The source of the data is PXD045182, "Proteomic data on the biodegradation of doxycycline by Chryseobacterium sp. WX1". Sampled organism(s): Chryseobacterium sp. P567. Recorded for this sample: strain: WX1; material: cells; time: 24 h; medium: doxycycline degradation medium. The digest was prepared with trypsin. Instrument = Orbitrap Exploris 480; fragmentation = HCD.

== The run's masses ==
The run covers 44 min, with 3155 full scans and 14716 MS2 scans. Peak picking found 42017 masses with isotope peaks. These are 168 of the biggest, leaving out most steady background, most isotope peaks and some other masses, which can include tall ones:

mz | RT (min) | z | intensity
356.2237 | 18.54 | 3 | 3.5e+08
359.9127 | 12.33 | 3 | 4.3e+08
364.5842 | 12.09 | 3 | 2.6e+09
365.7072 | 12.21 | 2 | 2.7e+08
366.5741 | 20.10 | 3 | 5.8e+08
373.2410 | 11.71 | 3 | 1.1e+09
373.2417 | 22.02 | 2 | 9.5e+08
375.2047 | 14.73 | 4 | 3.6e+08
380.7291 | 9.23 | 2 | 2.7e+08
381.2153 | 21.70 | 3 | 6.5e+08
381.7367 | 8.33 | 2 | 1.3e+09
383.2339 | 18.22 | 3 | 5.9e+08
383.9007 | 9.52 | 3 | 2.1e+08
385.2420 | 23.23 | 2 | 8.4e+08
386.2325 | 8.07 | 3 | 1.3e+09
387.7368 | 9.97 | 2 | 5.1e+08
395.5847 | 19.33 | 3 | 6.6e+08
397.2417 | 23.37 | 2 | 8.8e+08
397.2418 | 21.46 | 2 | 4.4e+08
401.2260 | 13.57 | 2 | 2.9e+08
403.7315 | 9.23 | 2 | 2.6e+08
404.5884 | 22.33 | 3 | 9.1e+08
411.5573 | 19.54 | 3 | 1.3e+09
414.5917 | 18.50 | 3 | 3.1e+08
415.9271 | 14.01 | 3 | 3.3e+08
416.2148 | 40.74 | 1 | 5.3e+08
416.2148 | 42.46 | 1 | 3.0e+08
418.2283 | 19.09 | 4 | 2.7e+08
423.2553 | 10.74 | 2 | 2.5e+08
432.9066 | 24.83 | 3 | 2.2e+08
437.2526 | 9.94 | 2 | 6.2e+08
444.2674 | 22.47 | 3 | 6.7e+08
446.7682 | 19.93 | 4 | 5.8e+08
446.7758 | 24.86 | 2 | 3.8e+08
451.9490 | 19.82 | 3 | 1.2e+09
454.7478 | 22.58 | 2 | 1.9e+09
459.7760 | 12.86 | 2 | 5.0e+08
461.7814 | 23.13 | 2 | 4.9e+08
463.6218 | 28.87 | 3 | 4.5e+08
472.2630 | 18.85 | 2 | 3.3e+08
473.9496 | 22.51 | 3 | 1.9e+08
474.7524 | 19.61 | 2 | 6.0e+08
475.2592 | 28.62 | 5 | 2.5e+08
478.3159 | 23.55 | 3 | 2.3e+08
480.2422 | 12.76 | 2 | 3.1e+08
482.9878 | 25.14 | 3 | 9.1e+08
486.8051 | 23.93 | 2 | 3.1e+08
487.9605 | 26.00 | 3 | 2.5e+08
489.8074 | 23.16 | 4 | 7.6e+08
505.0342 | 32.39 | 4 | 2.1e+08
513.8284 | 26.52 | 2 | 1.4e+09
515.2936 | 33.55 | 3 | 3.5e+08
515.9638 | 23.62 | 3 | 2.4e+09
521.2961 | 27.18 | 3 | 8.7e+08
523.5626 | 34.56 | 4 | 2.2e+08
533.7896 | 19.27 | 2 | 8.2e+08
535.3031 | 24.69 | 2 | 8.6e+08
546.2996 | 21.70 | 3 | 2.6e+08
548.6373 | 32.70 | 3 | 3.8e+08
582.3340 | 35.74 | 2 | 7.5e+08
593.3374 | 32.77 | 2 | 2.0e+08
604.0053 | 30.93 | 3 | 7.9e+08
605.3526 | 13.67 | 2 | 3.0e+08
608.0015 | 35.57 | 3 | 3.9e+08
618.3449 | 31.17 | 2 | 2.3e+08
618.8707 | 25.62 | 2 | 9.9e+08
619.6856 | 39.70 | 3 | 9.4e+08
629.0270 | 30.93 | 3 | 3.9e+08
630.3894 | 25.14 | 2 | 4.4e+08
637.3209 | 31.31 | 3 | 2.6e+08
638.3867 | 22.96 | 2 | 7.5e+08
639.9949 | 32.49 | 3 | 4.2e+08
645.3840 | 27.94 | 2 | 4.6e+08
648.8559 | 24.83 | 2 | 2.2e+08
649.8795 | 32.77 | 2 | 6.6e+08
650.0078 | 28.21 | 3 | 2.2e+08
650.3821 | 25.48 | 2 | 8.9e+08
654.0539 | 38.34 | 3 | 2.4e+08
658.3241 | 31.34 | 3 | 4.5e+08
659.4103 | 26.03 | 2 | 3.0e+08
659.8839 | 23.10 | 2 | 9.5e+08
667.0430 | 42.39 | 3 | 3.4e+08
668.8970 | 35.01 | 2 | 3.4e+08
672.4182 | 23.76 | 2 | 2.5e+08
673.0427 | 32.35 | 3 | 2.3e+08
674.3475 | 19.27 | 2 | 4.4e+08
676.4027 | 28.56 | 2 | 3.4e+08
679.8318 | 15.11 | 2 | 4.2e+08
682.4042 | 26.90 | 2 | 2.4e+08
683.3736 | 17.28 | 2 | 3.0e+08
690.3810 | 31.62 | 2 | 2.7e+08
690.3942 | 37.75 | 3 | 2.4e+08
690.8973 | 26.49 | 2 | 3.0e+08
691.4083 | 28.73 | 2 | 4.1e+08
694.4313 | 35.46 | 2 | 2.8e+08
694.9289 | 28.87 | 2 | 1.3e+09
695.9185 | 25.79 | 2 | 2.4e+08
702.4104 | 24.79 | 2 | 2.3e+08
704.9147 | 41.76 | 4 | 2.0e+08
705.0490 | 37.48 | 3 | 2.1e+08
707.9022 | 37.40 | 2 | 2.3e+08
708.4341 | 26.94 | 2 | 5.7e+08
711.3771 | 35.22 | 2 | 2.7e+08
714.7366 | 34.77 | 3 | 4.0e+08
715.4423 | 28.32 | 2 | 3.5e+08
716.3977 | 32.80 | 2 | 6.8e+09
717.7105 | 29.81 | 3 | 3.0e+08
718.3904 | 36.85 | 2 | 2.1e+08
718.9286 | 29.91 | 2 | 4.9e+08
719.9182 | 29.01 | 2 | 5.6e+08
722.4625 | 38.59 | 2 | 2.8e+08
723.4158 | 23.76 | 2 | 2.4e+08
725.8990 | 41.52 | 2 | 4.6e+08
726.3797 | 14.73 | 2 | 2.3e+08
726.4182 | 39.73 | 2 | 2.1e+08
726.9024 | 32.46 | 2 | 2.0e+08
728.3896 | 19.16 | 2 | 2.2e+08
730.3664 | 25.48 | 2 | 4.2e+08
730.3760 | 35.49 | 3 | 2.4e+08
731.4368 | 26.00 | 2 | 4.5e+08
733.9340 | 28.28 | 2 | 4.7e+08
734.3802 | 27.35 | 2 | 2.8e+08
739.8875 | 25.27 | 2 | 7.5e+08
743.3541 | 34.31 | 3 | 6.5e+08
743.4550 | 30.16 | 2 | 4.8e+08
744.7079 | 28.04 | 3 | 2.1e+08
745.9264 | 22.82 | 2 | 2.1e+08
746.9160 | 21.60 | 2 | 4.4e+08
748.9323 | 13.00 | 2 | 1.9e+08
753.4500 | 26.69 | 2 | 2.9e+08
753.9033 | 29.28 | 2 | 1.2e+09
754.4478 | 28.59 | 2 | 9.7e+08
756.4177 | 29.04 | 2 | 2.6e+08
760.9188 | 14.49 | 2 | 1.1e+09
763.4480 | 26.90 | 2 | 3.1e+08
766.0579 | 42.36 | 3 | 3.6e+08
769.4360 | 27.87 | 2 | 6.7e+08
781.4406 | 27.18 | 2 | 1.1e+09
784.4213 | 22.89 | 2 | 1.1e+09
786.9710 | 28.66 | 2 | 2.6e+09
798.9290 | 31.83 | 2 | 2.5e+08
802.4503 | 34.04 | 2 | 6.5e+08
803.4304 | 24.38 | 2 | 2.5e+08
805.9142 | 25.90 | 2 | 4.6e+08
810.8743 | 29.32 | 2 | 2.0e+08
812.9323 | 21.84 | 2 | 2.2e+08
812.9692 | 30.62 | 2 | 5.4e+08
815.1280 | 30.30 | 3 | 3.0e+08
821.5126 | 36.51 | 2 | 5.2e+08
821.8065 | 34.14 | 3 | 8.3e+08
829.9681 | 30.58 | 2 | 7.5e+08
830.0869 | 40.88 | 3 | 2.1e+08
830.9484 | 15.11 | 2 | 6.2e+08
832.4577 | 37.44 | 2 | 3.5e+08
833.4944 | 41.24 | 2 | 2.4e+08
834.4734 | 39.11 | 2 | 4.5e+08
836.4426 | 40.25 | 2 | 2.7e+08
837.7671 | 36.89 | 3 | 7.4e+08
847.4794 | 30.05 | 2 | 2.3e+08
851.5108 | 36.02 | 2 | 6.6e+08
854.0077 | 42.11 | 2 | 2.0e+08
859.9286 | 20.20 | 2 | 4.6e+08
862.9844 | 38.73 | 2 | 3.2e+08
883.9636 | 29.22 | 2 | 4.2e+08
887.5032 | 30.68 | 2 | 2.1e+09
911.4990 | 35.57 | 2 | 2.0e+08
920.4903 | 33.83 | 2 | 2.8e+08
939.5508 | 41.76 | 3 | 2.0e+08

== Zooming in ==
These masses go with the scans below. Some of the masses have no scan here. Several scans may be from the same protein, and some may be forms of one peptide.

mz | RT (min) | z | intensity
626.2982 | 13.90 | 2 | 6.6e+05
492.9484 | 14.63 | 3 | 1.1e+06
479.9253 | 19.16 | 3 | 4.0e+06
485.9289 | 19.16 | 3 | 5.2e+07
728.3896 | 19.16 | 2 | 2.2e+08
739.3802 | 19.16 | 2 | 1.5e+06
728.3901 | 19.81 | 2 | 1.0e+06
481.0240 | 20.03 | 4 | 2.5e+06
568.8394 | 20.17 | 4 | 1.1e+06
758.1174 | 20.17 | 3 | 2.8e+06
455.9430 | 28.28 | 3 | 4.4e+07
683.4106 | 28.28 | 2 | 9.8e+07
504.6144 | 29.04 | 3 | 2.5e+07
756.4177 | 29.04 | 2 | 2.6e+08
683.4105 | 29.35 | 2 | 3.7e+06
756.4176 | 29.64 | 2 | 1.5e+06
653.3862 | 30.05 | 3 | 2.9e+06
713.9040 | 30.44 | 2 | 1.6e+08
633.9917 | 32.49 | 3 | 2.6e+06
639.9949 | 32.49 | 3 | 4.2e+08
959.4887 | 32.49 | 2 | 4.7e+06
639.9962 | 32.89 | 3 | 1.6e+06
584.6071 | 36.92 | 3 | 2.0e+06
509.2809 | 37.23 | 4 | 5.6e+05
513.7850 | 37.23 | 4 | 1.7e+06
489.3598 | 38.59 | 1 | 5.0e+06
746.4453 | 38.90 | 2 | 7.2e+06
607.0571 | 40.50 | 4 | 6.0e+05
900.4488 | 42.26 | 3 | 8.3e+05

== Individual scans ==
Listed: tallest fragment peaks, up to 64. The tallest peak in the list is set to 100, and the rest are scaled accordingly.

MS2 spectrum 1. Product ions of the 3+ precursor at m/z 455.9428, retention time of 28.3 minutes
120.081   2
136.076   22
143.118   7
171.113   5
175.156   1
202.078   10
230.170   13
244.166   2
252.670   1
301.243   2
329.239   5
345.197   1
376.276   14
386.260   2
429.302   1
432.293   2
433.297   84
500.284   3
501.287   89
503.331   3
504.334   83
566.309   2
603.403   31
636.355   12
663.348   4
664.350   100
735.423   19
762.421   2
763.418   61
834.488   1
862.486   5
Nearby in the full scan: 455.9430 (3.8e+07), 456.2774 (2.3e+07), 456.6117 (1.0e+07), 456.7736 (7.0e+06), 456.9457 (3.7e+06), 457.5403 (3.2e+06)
Potential peptides: {"(tmt)-VGDYVVAGK(tmt)": "99%"}
Peaks accounted for:
- 664.350: b4
- 501.287: b3
- 433.297: y2
- 504.334: y3
- 763.418: b5
- 603.403: y4
- 136.076: Imm-Y
- 735.423: a5
- 376.276: y1
- 230.170: tag ion
- 636.355: a4
- 143.118: internal VA-CO
- 329.239: b1
- 862.486: b6
- 171.113: internal VA
- 301.243: a1
- 386.260: b2
- 252.670: y3^2+
- 834.488: a6

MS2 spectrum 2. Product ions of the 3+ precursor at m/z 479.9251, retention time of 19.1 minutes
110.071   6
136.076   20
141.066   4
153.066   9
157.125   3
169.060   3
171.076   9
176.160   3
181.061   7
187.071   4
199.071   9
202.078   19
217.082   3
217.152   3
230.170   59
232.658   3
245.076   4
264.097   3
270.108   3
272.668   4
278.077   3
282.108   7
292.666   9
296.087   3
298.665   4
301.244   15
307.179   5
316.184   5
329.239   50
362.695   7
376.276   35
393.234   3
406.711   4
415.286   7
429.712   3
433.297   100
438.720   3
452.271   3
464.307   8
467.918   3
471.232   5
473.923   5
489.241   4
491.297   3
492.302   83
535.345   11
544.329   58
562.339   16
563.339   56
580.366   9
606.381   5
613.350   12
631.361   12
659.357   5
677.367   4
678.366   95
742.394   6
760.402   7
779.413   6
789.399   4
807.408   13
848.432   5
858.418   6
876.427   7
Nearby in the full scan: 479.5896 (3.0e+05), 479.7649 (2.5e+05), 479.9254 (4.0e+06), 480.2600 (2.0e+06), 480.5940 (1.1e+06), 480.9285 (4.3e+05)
Potential peptides: {"(tmt)-VYADES(-h2o)EGK(tmt)": "90%"}
Peaks accounted for:
- 433.297: y2
- 678.366: b4
- 492.302: b2
- 230.170: tag ion
- 544.329: y3-H2O
- 563.339: b3
- 329.239: b1
- 376.276: y1
- 136.076: Imm-Y
- 562.339: y3
- 301.244: a1
- 807.408: b5
- 631.361: y4
- 613.350: y4-H2O
- 535.345: a3
- 199.071: internal ES(-h2o)
- 171.076: internal ES(-h2o)-CO
- 464.307: a2
- 760.402: y5
- 876.427: b6
- 181.061: internal ES(-h2o)-H2O
- 415.286: y2-H2O
- 742.394: y5-H2O
- 858.418: b6-H2O
- 779.413: a5
- 316.184: y4^2+
- 848.432: a6
- 307.179: y4-H2O^2+
- 473.923: prec-H2O^3+
- 789.399: b5-H2O
- 187.071: internal AD
- 272.668: y3-H2O^2+
- 245.076: internal DE
- 217.082: internal DE-CO
- 217.152: y2^2+

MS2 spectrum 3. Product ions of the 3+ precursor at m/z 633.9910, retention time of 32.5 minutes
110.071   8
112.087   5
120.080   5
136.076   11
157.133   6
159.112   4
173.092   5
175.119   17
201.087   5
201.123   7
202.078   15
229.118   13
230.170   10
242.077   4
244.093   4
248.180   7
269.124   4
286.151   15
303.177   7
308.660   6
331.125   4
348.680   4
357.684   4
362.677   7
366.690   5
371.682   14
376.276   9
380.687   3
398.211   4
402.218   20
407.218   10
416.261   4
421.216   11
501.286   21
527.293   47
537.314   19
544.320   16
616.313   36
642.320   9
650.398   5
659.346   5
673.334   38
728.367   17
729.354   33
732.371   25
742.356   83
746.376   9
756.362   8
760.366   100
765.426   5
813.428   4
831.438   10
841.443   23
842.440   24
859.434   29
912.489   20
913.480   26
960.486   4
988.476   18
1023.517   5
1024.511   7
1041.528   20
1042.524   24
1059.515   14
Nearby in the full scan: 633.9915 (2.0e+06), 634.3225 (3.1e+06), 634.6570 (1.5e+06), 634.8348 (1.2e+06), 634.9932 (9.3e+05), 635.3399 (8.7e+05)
Potential peptides: {"(tmt)-GDVDGSVEALS(-h2o)DQLQR": "80%"}
Peaks accounted for:
- 760.366: b6
- 742.356: b6-H2O
- 527.293: y4-NH3
- 673.334: b5
- 616.313: b4
- 859.434: b7
- 732.371: a6
- 842.440: y7 isotope
- 1042.524: y9 isotope
- 841.443: y7
- 501.286: b3
- 912.489: y8
- 402.218: b2
- 1041.528: y9
- 988.476: b8
- 728.367: y6
- 175.119: y1
- 544.320: y4
- 286.151: y2-NH3
- 1059.515: b9
- 229.118: internal VE
- 230.170: tag ion
- 831.438: a7
- 642.320: y5-NH3
- 201.123: internal VE-CO
- 1024.511: y9-NH3
- 303.177: y2
- 173.092: internal EA-CO
- 1023.517: y9-H2O
- 201.087: internal EA
- 659.346: y5
- 112.087: Imm-R-NH3
- 416.261: y3
- 244.093: internal DQ
- 960.486: a8

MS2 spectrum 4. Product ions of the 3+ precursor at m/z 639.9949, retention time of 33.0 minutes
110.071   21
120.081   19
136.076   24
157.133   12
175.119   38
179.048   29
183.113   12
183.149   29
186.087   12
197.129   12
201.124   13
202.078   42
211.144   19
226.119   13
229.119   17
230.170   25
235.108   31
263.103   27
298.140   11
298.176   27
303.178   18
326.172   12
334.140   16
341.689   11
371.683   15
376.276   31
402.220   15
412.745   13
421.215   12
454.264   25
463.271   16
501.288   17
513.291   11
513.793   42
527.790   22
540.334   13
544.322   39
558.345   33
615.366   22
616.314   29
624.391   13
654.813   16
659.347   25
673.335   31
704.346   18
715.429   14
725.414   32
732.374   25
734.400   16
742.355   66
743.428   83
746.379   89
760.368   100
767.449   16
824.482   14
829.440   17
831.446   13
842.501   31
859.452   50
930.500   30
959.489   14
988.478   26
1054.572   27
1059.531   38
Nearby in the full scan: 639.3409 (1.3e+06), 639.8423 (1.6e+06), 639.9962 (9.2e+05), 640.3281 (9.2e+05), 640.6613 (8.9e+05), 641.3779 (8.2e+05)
Potential peptides: {"(tmt)-GDVDGSVEALSDQLQR": "99%"}
Peaks accounted for:
- 760.368: b6
- 746.379: y6
- 742.355: b6-H2O
- 544.322: y4
- 175.119: y1
- 673.335: b5
- 930.500: y8
- 616.314: b4
- 988.478: b8
- 732.374: a6
- 659.347: y5
- 230.170: tag ion
- 303.178: y2
- 501.288: b3
- 402.220: b2
- 959.489: prec^2+

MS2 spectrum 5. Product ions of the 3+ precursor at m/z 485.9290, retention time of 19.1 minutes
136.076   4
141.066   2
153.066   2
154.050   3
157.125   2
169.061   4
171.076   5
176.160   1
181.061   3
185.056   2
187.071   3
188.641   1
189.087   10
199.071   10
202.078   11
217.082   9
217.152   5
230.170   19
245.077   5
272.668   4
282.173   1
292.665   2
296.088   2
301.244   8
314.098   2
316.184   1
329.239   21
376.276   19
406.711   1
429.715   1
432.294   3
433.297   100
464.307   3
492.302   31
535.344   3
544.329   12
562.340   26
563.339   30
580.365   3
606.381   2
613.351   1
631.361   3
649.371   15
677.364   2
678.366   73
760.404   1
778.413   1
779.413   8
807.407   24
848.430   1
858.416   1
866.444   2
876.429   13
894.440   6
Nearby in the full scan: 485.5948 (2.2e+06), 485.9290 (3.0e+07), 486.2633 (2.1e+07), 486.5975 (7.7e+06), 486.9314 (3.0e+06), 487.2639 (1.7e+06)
Compared with scan 2, this peptide measures about 18.01 Da heavier. Shared peaks include that scan's b2, b3, b4, b5, y1, y2, y2^2+ and y3. Shifted by that mass: scan 2's b6 to 894.440, y4 to 649.371, y5 to 778.413.
Potential peptides: {"(tmt)-VYADESEGK(tmt)": "99%"}
Peaks accounted for:
- 433.297: y2
- 678.366: b4
- 492.302: b2
- 563.339: b3
- 562.340: y3
- 807.407: b5
- 329.239: b1
- 376.276: y1
- 230.170: tag ion
- 649.371: y4
- 876.429: b6-H2O
- 544.329: y3-H2O
- 199.071: internal ES-H2O
- 189.087: internal ES-CO
- 217.082: internal ES
- 779.413: a5
- 301.244: a1
- 894.440: b6
- 245.077: internal DE
- 217.152: y2^2+
- 272.668: y3-H2O^2+
- 136.076: Imm-Y
- 187.071: internal AD
- 535.344: a3
- 631.361: y4-H2O
- 464.307: a2
- 866.444: a6
- 760.404: y5-H2O
- 188.641: y1^2+
- 316.184: y4-H2O^2+
- 778.413: y5

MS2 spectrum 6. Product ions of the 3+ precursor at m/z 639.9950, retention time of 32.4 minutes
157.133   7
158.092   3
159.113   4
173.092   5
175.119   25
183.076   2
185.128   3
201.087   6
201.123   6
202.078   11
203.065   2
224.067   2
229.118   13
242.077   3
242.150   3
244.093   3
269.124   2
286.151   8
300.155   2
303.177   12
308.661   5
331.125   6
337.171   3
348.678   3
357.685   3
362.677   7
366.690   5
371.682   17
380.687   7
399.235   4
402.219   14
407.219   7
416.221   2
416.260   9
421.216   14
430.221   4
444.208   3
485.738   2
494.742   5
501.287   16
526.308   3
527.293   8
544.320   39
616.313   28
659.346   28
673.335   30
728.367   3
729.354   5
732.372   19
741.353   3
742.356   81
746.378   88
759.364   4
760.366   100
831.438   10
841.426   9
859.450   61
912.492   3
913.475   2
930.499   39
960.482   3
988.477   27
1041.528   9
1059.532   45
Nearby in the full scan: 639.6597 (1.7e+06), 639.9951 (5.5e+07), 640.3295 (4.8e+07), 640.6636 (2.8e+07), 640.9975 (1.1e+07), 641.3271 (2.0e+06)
Same precursor as scan 4. The peaks in common include that scan's b6, b8, y1, y2, y4, y5, y6 and y8.
Potential peptides: {"(tmt)-GDVDGSVEALSDQLQR": "99%"}
Peaks accounted for:
- 760.366: b6
- 746.378: y6
- 742.356: b6-H2O
- 544.320: y4
- 930.499: y8
- 673.335: b5
- 659.346: y5
- 616.313: b4
- 988.477: b8
- 175.119: y1
- 732.372: a6
- 501.287: b3
- 402.219: b2
- 229.118: internal VE
- 303.177: y2
- 416.260: y3
- 841.426: b7-H2O
- 1041.528: y9-H2O
- 527.293: y4-NH3
- 286.151: y2-NH3
- 157.133: internal AL-CO
- 331.125: internal SDQ
- 201.087: internal EA
- 201.123: internal LS
- 729.354: y6-NH3
- 173.092: internal EA-CO
- 399.235: y3-NH3
- 728.367: y6-H2O
- 444.208: internal LSDQ
- 526.308: y4-H2O
- 242.150: internal QL
- 244.093: internal DQ
- 158.092: y1-NH3
- 185.128: internal AL
- 912.492: y8-H2O
- 960.482: a8
- 913.475: y8-NH3
- 183.076: internal EA-H2O
- 203.065: internal SD
- 300.155: internal VEA

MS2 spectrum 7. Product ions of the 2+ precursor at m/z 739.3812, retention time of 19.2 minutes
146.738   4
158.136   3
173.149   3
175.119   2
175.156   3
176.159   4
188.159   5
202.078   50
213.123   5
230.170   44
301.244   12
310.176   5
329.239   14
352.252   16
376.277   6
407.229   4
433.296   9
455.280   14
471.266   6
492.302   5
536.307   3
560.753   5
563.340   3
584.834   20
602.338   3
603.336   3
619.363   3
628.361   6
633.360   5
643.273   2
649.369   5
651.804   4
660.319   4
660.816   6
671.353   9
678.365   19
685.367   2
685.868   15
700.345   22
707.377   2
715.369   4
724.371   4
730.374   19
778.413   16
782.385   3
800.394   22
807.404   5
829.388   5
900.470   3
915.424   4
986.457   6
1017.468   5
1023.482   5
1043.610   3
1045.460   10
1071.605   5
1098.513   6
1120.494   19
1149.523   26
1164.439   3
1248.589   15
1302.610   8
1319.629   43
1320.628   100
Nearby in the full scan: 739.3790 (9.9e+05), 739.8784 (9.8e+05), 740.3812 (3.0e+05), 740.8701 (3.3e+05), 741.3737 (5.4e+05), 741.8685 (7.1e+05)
Compared with scan 5, this peptide measures about 21.98 Da heavier. Shared peaks include that scan's b1, b2, b3, b4, y1, y2 and y4. Shifted by that mass: that scan's b5 to 829.388, y5 to 800.394.
Potential peptides: {"(tmt)-VYADESEGK(tmt) + a sodium ion in place of a proton (+21.982 Da) (site open)": "90%"}
Peaks accounted for:
- 230.170: tag ion
- 1149.523: y8
- 800.394: y5
- 678.365: b4
- 730.374: prec-H2O^2+
- 329.239: b1
- 301.244: a1
- 1045.460: b7
- 433.296: y2
- 986.457: y7
- 376.277: y1
- 492.302: b2
- 829.388: b5
- 1017.468: a7
- 649.369: y4
- 915.424: y6
- 563.340: b3
- 782.385: y5-H2O

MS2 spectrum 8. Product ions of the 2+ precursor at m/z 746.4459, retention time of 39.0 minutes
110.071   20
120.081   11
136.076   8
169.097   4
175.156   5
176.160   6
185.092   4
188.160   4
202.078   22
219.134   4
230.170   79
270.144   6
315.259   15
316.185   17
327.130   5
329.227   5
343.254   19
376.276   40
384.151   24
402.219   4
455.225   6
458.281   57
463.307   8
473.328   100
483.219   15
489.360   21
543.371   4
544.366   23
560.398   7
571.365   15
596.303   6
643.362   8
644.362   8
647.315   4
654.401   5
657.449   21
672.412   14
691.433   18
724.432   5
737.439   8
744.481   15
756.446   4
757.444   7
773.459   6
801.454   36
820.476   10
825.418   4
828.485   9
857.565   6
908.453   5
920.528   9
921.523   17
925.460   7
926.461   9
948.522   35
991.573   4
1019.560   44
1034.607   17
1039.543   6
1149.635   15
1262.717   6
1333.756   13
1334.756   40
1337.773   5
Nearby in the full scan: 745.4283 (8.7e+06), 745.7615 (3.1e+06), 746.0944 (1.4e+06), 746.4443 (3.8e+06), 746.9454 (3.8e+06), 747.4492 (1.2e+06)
Potential peptides: {"(tmt)-IDLTQ(deam)FAPK(tmt)": "99%"}
Peaks accounted for:
- 473.328: y2
- 230.170: tag ion
- 458.281: b2
- 1019.560: b7
- 376.276: y1
- 801.454: b5
- 948.522: b6
- 544.366: y3
- 343.254: b1
- 691.433: y4
- 1034.607: y7
- 921.523: y6
- 1149.635: y8
- 571.365: b3
- 315.259: a1
- 672.412: b4
- 120.081: Imm-F
- 820.476: y5
- 920.528: a6
- 737.439: prec-H2O^2+
- 773.459: a5
- 654.401: b4-H2O
- 543.371: a3
- 169.097: internal AP

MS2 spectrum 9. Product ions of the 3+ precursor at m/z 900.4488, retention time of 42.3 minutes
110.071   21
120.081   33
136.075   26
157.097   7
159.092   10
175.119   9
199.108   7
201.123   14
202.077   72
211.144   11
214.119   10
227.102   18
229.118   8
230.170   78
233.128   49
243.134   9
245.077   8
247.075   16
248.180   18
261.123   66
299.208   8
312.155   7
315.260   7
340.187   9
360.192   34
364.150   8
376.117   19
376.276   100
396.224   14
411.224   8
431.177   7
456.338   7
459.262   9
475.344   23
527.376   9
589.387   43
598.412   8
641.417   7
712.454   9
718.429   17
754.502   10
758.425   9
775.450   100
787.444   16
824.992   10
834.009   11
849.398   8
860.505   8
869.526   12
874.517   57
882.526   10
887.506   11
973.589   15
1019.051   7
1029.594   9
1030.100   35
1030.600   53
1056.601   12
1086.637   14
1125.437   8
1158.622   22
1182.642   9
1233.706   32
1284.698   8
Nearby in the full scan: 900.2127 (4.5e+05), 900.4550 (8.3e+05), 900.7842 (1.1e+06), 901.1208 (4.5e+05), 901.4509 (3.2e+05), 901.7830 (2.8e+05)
Potential peptides: {"MDELSEFASDVEIPYVVGENVK(tmt)": "99%"}
Peaks accounted for:
- 376.276: y1
- 775.450: y5
- 230.170: tag ion
- 874.517: y6
- 589.387: y3
- 360.192: internal PYV
- 120.081: Imm-F
- 1233.706: y9
- 136.075: Imm-Y
- 475.344: y2
- 376.117: b3
- 718.429: y4
- 247.075: b2
- 973.589: y7
- 758.425: y5-NH3
- 459.262: internal PYVV
- 340.187: internal EIP
- 364.150: internal SEF
- 1125.437: b10
- 431.177: internal SDVE

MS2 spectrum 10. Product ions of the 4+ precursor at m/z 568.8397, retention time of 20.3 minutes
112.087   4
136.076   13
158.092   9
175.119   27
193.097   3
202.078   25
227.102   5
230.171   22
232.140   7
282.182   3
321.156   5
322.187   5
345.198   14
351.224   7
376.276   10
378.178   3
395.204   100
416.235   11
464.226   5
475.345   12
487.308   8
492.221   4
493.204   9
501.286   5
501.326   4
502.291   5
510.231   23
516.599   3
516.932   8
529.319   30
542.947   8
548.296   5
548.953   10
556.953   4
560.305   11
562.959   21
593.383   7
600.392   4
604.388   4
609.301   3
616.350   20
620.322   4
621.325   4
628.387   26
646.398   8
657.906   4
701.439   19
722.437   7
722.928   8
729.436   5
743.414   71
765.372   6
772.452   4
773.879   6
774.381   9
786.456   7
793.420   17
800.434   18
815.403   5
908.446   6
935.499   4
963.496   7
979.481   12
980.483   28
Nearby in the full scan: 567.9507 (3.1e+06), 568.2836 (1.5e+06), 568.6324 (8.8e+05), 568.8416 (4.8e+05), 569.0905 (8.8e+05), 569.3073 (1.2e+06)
Potential peptides: {"K(tmt)EEIVK(tmt)EEQPEVK(tmt)": "90%", "(tmt)-KEEIVK(tmt)EEQPEVK(tmt)": "5%"}
Peaks accounted for, assuming the first:
- 230.171: tag ion
- 616.350: b3
- 701.439: y4
- 475.345: y2
- 376.276: y1
- 487.308: b2
- 722.928: y8^2+
- 351.224: y4^2+
- 593.383: b6^2+
- 786.456: b9^2+
- 729.436: b4
- 657.906: b7^2+
- 604.388: y3
- 772.452: y9^2+

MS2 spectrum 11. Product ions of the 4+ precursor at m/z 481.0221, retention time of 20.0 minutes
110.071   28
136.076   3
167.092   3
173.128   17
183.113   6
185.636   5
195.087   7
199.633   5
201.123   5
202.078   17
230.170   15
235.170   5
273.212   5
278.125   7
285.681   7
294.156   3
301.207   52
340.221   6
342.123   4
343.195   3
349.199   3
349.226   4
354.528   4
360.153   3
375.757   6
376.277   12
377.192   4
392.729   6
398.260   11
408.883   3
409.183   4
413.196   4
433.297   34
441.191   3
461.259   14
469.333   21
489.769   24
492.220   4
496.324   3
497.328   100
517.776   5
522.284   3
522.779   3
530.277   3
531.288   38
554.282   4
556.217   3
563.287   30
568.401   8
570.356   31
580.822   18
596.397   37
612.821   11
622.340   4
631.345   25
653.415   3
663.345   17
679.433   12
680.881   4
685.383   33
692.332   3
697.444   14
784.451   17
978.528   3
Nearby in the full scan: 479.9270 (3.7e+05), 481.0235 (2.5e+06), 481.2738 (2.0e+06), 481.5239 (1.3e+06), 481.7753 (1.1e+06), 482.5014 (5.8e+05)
Potential peptides: {"(tmt)-APVVTVM(ox)GHVDHGK(tmt)": "99%"}
Peaks accounted for:
- 497.328: b3
- 301.207: b1
- 531.288: y8-CH4SO^2+
- 596.397: b4
- 433.297: y2
- 685.383: y4
- 570.356: y3
- 563.287: y8^2+
- 110.071: Imm-H
- 631.345: y10-CH4SO^2+
- 489.769: y7^2+
- 469.333: a3
- 580.822: y9-CH4SO^2+
- 784.451: y5
- 173.128: internal VT-CO
- 663.345: y10^2+
- 230.170: tag ion
- 697.444: b5
- 461.259: y6^2+
- 679.433: b5-H2O
- 376.277: y1
- 398.260: b2
- 612.821: y9^2+
- 568.401: a4
- 195.087: internal GH
- 285.681: y3^2+
- 183.113: internal VT-H2O
- 392.729: y5^2+
- 273.212: a1
- 201.123: internal VT
- 342.123: internal M(ox)GH
- 409.183: internal GHVD
- 554.282: y8-H2O^2+
- 167.092: internal GH-CO
- 294.156: internal GHV
- 343.195: y4^2+
- 441.191: internal VM(ox)GH
- 978.528: y7
- 408.883: y9^3+

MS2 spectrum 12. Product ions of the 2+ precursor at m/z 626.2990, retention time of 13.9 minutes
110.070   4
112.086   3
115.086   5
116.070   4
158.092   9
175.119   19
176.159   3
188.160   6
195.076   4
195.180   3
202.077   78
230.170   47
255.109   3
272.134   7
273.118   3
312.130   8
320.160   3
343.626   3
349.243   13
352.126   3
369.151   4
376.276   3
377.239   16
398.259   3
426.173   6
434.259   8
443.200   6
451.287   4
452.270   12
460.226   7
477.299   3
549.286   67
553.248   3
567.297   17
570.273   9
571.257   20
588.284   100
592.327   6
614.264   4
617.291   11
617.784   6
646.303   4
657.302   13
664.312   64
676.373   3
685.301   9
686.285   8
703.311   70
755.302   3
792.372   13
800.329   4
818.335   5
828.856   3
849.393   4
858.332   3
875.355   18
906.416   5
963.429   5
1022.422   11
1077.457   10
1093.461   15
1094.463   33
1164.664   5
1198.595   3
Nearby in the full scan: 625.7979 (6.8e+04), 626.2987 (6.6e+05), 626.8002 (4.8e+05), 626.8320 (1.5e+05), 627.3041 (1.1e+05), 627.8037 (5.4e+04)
Potential peptides: {"(tmt)-FGN(deam)N(deam)QGGGNR": "99%"}
Peaks accounted for:
- 588.284: y6
- 703.311: y7
- 549.286: b3
- 664.312: b4
- 230.170: tag ion
- 571.257: y6-NH3
- 175.119: y1
- 875.355: y9
- 377.239: b1
- 792.372: b5
- 349.243: a1
- 617.291: prec-H2O^2+
- 158.092: y1-NH3
- 434.259: b2
- 686.285: y7-NH3
- 460.226: y5
- 272.134: y2-NH3
- 617.784: prec-NH3^2+
- 443.200: y5-NH3
- 818.335: y8
- 963.429: b8
- 906.416: b7
- 849.393: b6
- 646.303: b4-H2O
- 858.332: y9-NH3
- 112.086: Imm-R-NH3

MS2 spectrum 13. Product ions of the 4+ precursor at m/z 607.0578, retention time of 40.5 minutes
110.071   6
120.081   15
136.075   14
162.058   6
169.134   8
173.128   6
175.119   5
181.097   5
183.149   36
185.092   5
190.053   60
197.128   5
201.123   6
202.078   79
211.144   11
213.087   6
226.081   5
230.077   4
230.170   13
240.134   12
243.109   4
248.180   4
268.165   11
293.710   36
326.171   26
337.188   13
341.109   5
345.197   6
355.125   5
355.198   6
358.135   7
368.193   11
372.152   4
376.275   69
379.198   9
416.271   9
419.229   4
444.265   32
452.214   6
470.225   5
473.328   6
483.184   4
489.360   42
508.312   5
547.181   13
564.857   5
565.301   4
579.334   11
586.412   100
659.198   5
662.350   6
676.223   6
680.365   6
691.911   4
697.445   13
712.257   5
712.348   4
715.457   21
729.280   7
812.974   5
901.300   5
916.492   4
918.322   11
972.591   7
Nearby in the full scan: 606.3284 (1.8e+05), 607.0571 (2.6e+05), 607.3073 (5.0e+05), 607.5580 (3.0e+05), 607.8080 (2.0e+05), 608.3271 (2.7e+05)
Potential peptides: {"(ac)-M(ox)DNQENQPIDPLGSIEPLK(tmt)": "99%"}
Peaks accounted for:
- 586.412: y3
- 376.275: y1
- 190.053: b1
- 489.360: y2
- 293.710: y3^2+
- 183.149: internal PI-CO
- 326.171: internal PID
- 715.457: y4
- 230.170: tag ion
- 547.181: b4
- 697.445: y4-H2O
- 211.144: internal PI
- 268.165: internal PLG
- 918.322: b7
- 972.591: y7
- 358.135: internal DNQ
- 213.087: internal DP
- 676.223: b5
- 173.128: internal SI-CO
- 355.198: internal PLGS
- 162.058: a1
- 201.123: internal SI
- 659.198: b5-NH3
- 185.092: internal DP-CO
- 355.125: b3-CH4SO
- 901.300: b7-NH3
- 230.077: internal DN
- 372.152: internal NQE
- 243.109: internal NQ
- 483.184: b4-CH4SO

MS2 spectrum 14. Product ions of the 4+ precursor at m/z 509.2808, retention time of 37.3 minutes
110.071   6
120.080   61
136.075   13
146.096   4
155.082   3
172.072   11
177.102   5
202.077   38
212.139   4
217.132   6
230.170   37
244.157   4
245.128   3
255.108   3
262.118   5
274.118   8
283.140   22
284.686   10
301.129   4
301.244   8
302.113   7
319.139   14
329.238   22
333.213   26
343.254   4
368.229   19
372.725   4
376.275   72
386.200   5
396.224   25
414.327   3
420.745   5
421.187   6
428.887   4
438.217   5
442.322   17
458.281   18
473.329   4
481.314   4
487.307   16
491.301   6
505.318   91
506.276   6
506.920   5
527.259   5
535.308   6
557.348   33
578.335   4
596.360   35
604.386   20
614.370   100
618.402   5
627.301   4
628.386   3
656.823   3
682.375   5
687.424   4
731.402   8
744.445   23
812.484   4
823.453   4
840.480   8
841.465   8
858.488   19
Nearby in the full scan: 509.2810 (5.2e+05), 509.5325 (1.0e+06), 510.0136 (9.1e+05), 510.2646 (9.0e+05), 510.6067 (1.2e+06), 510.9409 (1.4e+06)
Potential peptides: no peptide assigned

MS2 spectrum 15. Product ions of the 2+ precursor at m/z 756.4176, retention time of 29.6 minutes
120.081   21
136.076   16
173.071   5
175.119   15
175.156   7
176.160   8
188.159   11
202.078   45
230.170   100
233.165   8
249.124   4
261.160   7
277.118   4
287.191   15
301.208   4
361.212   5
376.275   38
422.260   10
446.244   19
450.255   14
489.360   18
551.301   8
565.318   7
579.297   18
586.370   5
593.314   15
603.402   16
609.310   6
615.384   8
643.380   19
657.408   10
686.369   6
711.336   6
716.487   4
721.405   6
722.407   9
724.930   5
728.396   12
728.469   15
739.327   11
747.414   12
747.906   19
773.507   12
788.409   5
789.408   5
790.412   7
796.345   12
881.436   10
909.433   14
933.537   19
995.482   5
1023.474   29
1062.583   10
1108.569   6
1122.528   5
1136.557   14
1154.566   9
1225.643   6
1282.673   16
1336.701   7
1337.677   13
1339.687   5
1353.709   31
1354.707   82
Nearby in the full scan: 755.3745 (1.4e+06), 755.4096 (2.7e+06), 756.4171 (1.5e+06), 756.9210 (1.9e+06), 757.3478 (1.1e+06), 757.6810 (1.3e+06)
Potential peptides: {"(tmt)-GYEC(cam)GLNLK(tmt)": "99%"}
Peaks accounted for:
- 230.170: tag ion
- 376.275: y1
- 1023.474: b7
- 933.537: y6
- 747.906: prec-NH3^2+
- 579.297: b3
- 489.360: y2
- 603.402: y3
- 136.076: Imm-Y
- 287.191: b1
- 1136.557: b8
- 450.255: b2
- 909.433: b6
- 773.507: y5
- 747.414: prec-H2O^2+
- 796.345: b5
- 739.327: b4
- 881.436: a6
- 1062.583: y7
- 422.260: a2
- 551.301: a3
- 1225.643: y8
- 1108.569: a8
- 711.336: a4
- 586.370: y3-NH3
- 995.482: a7
- 716.487: y4

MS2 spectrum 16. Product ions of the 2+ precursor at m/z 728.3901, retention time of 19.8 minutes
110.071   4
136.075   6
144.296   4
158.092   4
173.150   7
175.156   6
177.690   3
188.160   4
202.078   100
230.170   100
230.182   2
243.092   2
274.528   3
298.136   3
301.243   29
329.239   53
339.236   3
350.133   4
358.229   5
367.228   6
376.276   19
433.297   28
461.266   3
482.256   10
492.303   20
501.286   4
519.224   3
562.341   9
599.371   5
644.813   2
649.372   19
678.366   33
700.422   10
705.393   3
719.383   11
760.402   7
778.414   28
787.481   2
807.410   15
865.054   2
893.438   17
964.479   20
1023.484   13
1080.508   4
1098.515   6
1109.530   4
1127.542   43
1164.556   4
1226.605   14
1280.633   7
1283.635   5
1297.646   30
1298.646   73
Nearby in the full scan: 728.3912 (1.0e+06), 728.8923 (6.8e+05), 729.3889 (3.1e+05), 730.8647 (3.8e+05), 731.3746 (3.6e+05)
The same neutral mass as scan 5, at another charge. The peaks in common include scan 5's b2, b4, b5, y1, y2, y3, y4 and y5.
Potential peptides: {"(tmt)-VYADESEGK(tmt)": "99%"}
Peaks accounted for:
- 230.170: tag ion
- 329.239: b1
- 1127.542: y8
- 678.366: b4
- 301.243: a1
- 778.414: y5
- 433.297: y2
- 492.303: b2
- 964.479: y7
- 649.372: y4
- 376.276: y1
- 893.438: y6
- 807.410: b5
- 1023.484: b7
- 719.383: prec-H2O^2+
- 562.341: y3
- 760.402: y5-H2O
- 136.075: Imm-Y
- 1109.530: y8-H2O
- 350.133: internal YAD
- 1080.508: b8

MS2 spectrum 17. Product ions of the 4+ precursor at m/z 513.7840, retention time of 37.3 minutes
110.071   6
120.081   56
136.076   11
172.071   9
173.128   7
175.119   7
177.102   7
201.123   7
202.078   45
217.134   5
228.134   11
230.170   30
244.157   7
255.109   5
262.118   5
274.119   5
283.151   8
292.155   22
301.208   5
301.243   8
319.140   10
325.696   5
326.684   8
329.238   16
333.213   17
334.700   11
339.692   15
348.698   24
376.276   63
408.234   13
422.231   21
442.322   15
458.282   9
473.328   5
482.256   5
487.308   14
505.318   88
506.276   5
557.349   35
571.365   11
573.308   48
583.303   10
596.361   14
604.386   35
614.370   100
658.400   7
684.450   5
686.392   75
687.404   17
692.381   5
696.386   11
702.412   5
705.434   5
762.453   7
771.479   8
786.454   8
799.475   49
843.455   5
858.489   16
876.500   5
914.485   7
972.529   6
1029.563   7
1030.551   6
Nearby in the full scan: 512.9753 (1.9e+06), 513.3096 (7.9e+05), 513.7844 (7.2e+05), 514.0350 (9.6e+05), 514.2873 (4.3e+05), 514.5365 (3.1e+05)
Potential peptides: {"(tmt)-VIDGPFNGFNGTVEK(tmt)": "99%"}
Peaks accounted for:
- 614.370: b4
- 505.318: y2
- 376.276: y1
- 120.081: Imm-F
- 604.386: y3
- 557.349: b3
- 230.170: tag ion
- 858.489: b6
- 329.238: b1
- 442.322: b2
- 596.361: b4-H2O
- 487.308: y2-H2O
- 319.140: internal FNG
- 172.071: internal NG
- 301.243: a1
- 173.128: internal TV-CO
- 1029.563: b8
- 762.453: y5
- 201.123: internal TV
- 244.157: y2-H2O^2+
- 972.529: b7
- 262.118: internal FN
- 705.434: y4
- 876.500: y6

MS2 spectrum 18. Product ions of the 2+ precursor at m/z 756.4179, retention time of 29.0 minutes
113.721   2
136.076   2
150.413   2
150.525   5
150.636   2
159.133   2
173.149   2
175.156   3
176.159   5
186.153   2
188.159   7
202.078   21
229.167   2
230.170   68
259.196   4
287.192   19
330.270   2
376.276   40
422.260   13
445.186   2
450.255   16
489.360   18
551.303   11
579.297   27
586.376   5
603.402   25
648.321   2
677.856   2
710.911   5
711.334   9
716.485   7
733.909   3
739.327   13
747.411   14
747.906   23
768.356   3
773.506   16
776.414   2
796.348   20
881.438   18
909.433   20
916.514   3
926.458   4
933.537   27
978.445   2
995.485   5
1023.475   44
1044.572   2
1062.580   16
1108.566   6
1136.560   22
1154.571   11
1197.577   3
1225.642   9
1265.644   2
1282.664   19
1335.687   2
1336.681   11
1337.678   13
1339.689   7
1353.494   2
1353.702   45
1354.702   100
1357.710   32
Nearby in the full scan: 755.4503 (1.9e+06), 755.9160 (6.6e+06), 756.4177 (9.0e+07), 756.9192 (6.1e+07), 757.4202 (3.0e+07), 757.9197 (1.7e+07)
The same precursor as scan 15. Recurring here: scan 15's y1, y2, y3, y4, y5, y6, y7 and y8.
Potential peptides: {"(tmt)-GYEC(cam)GLNLK(tmt)": "99%"}
Peaks accounted for:
- 230.170: tag ion
- 1023.475: b7
- 376.276: y1
- 579.297: b3
- 933.537: y6
- 603.402: y3
- 747.906: prec-NH3^2+
- 1136.560: b8
- 909.433: b6
- 796.348: b5
- 287.192: b1
- 489.360: y2
- 881.438: a6
- 1062.580: y7
- 773.506: y5
- 450.255: b2
- 747.411: prec-H2O^2+
- 422.260: a2
- 739.327: b4
- 551.303: a3
- 711.334: a4
- 1225.642: y8
- 716.485: y4
- 1108.566: a8
- 995.485: a7
- 586.376: y3-NH3
- 259.196: a1
- 916.514: y6-NH3
- 768.356: a5
- 1044.572: y7-H2O
- 136.076: Imm-Y
- 445.186: internal C(cam)GLN

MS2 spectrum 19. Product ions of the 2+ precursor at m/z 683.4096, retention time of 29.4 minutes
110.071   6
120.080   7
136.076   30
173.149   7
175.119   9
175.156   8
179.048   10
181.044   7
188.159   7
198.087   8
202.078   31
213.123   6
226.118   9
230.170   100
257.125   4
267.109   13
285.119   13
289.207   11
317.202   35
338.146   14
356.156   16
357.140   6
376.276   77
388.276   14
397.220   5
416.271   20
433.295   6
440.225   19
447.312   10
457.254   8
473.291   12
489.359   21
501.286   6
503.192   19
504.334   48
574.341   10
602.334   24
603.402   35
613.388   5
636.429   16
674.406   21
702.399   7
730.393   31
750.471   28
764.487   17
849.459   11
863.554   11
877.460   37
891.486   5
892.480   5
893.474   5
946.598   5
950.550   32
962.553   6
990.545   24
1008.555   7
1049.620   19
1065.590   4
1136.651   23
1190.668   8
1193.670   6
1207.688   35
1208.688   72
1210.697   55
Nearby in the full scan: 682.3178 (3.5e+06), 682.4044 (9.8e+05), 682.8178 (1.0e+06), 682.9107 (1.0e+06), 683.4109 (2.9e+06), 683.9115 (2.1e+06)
The same neutral mass as scan 1, at another charge. Recurring here: scan 1's b3, y1, y2, y3 and y4.
Potential peptides: {"(tmt)-VGDYVVAGK(tmt)": "80%"}
Peaks accounted for:
- 230.170: tag ion
- 376.276: y1
- 504.334: y3
- 603.402: y4
- 136.076: Imm-Y
- 990.545: b8
- 674.406: prec-H2O^2+
- 416.271: y2-NH3
- 473.291: a3
- 962.553: y7-H2O
- 501.286: b3
- 433.295: y2

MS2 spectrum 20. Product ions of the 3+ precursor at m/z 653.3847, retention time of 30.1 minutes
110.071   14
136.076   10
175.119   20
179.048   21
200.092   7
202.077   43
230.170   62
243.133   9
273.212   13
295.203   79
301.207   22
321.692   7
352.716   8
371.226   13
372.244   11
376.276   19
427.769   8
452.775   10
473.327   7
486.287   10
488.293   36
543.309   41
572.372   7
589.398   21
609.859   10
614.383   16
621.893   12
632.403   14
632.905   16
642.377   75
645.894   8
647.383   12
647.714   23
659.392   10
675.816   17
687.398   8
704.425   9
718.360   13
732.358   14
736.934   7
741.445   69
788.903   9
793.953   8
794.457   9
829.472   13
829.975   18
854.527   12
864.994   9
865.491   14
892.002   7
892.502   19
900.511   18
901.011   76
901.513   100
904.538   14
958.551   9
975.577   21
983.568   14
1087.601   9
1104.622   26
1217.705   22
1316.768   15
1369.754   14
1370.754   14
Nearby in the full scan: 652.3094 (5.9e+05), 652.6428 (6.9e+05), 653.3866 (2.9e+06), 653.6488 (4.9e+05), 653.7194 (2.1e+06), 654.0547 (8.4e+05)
Potential peptides: {"(tmt)-AANGVVIEASLDK(tmt)GR": "99%"}
Peaks accounted for:
- 295.203: y3^2+
- 642.377: b5
- 741.445: b6
- 230.170: tag ion
- 543.309: b4
- 488.293: y7^2+
- 1104.622: y8
- 647.714: prec-NH3^3+
- 301.207: b1
- 1217.705: y9
- 975.577: y7
- 589.398: y3
- 175.119: y1
- 829.975: y14^2+ isotope
- 614.383: a5
- 1316.768: y10
- 1370.754: b12 isotope
- 904.538: y6
- 1369.754: b12
- 983.568: b8
- 829.472: y14^2+
- 273.212: a1
- 647.383: prec-H2O^3+
- 854.527: b7
- 372.244: b2
- 486.287: b3
- 452.775: y6^2+
- 794.457: y13^2+ isotope
- 958.551: y7-NH3
- 243.133: internal IE
- 704.425: y4
- 1087.601: y8-NH3
- 793.953: y13^2+
- 352.716: y4^2+
- 687.398: y4-NH3
- 572.372: y3-NH3
- 736.934: y12^2+

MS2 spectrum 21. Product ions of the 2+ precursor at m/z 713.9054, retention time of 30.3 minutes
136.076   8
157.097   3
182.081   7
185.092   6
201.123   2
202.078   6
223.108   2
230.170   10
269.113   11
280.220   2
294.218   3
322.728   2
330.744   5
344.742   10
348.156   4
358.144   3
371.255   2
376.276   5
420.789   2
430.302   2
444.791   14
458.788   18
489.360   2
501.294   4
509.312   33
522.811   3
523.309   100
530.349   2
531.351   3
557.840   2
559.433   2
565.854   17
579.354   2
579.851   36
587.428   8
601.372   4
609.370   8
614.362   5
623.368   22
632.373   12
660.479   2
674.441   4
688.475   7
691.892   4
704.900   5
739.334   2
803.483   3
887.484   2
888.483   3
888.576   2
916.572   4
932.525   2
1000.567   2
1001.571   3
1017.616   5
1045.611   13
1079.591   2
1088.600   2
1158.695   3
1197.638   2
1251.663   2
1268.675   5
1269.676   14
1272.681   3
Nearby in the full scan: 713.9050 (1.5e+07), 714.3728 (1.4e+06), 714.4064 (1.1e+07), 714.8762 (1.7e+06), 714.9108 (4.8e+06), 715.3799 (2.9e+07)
Potential peptides: {"(tmt)-K(tmt)TPMELSY": "98%"}
Peaks accounted for:
- 523.309: b5^2+
- 579.851: b6^2+
- 623.368: b7^2+
- 458.788: b4^2+
- 1045.611: b5
- 269.113: y2
- 230.170: tag ion
- 587.428: b1
- 136.076: Imm-Y
- 182.081: y1
- 688.475: b2
- 614.362: b7-H2O^2+
- 704.900: prec-H2O^2+
- 1017.616: a5
- 916.572: b4
- 358.144: internal PME
- 1158.695: b6
- 201.123: internal LS
- 888.576: a4
- 660.479: a2
- 739.334: y6
- 559.433: a1

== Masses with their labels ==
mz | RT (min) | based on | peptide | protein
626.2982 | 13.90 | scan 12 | (tmt)-FGN(deam)N(deam)QGGGNR | infB
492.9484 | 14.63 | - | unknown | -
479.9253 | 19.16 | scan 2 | (tmt)-VYADES(-h2o)EGK(tmt) | infB
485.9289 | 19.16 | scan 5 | (tmt)-VYADESEGK(tmt) | infB
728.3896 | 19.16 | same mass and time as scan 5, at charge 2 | (tmt)-VYADESEGK(tmt) | infB
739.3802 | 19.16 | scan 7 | (tmt)-VYADESEGK(tmt) plus a sodium ion in place of a proton (+21.982 Da), site not determined | infB
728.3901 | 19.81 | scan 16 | (tmt)-VYADESEGK(tmt) | infB
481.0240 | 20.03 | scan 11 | (tmt)-APVVTVM(ox)GHVDHGK(tmt) | infB
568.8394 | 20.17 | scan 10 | K(tmt)EEIVK(tmt)EEQPEVK(tmt) (site uncertain) | infB
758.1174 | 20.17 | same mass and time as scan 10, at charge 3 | K(tmt)EEIVK(tmt)EEQPEVK(tmt) (site uncertain) | infB
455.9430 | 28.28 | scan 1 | (tmt)-VGDYVVAGK(tmt) | infB
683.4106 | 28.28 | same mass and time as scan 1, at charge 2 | (tmt)-VGDYVVAGK(tmt) | infB
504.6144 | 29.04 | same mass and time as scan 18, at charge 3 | (tmt)-GYEC(cam)GLNLK(tmt) | infB
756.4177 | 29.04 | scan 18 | (tmt)-GYEC(cam)GLNLK(tmt) | infB
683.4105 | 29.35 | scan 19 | (tmt)-VGDYVVAGK(tmt) (uncertain) | infB, if the peptide is right
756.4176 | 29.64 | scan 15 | (tmt)-GYEC(cam)GLNLK(tmt) | infB
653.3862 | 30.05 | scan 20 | (tmt)-AANGVVIEASLDK(tmt)GR | infB
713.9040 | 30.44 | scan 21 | (tmt)-K(tmt)TPMELSY | nusG
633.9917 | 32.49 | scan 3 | (tmt)-GDVDGSVEALS(-h2o)DQLQR (uncertain) | infB, if the peptide is right
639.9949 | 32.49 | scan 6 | (tmt)-GDVDGSVEALSDQLQR | infB
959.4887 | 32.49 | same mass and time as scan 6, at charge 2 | (tmt)-GDVDGSVEALSDQLQR | infB
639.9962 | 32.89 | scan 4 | (tmt)-GDVDGSVEALSDQLQR | infB
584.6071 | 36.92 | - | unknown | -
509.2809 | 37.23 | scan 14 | unknown | -
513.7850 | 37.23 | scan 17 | (tmt)-VIDGPFNGFNGTVEK(tmt) | nusG
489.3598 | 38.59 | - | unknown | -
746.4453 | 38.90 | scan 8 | (tmt)-IDLTQ(deam)FAPK(tmt) | infB
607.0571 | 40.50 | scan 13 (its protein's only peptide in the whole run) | (ac)-M(ox)DNQENQPIDPLGSIEPLK(tmt) | Toxic anion resistance protein (A0ABN7CI13) (rests on one peptide)
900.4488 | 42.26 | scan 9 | MDELSEFASDVEIPYVVGENVK(tmt) | nusG

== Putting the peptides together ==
- Scans 1, 2, 4, 5, 6, 7, 8, 10, 11, 12, 15, 16, 18 and 20: 9 peptides of Translation initiation factor IF-2 (infB, A0A411DR33, Chryseobacterium indologenes). These scans cover residues 131-143, 237-245, 319-328, 487-500, 663-677, 692-700, 742-750, 794-809 and 957-965 of its 989 residues. Scans 3 and 19 may belong here too.
- Scans 9, 17 and 21: 3 peptides of Transcription termination/antitermination protein NusG (nusG, A0A0N0ZW52, Chryseobacterium indologenes). These scans cover residues 113-149 and 167-174 of its 180 residues.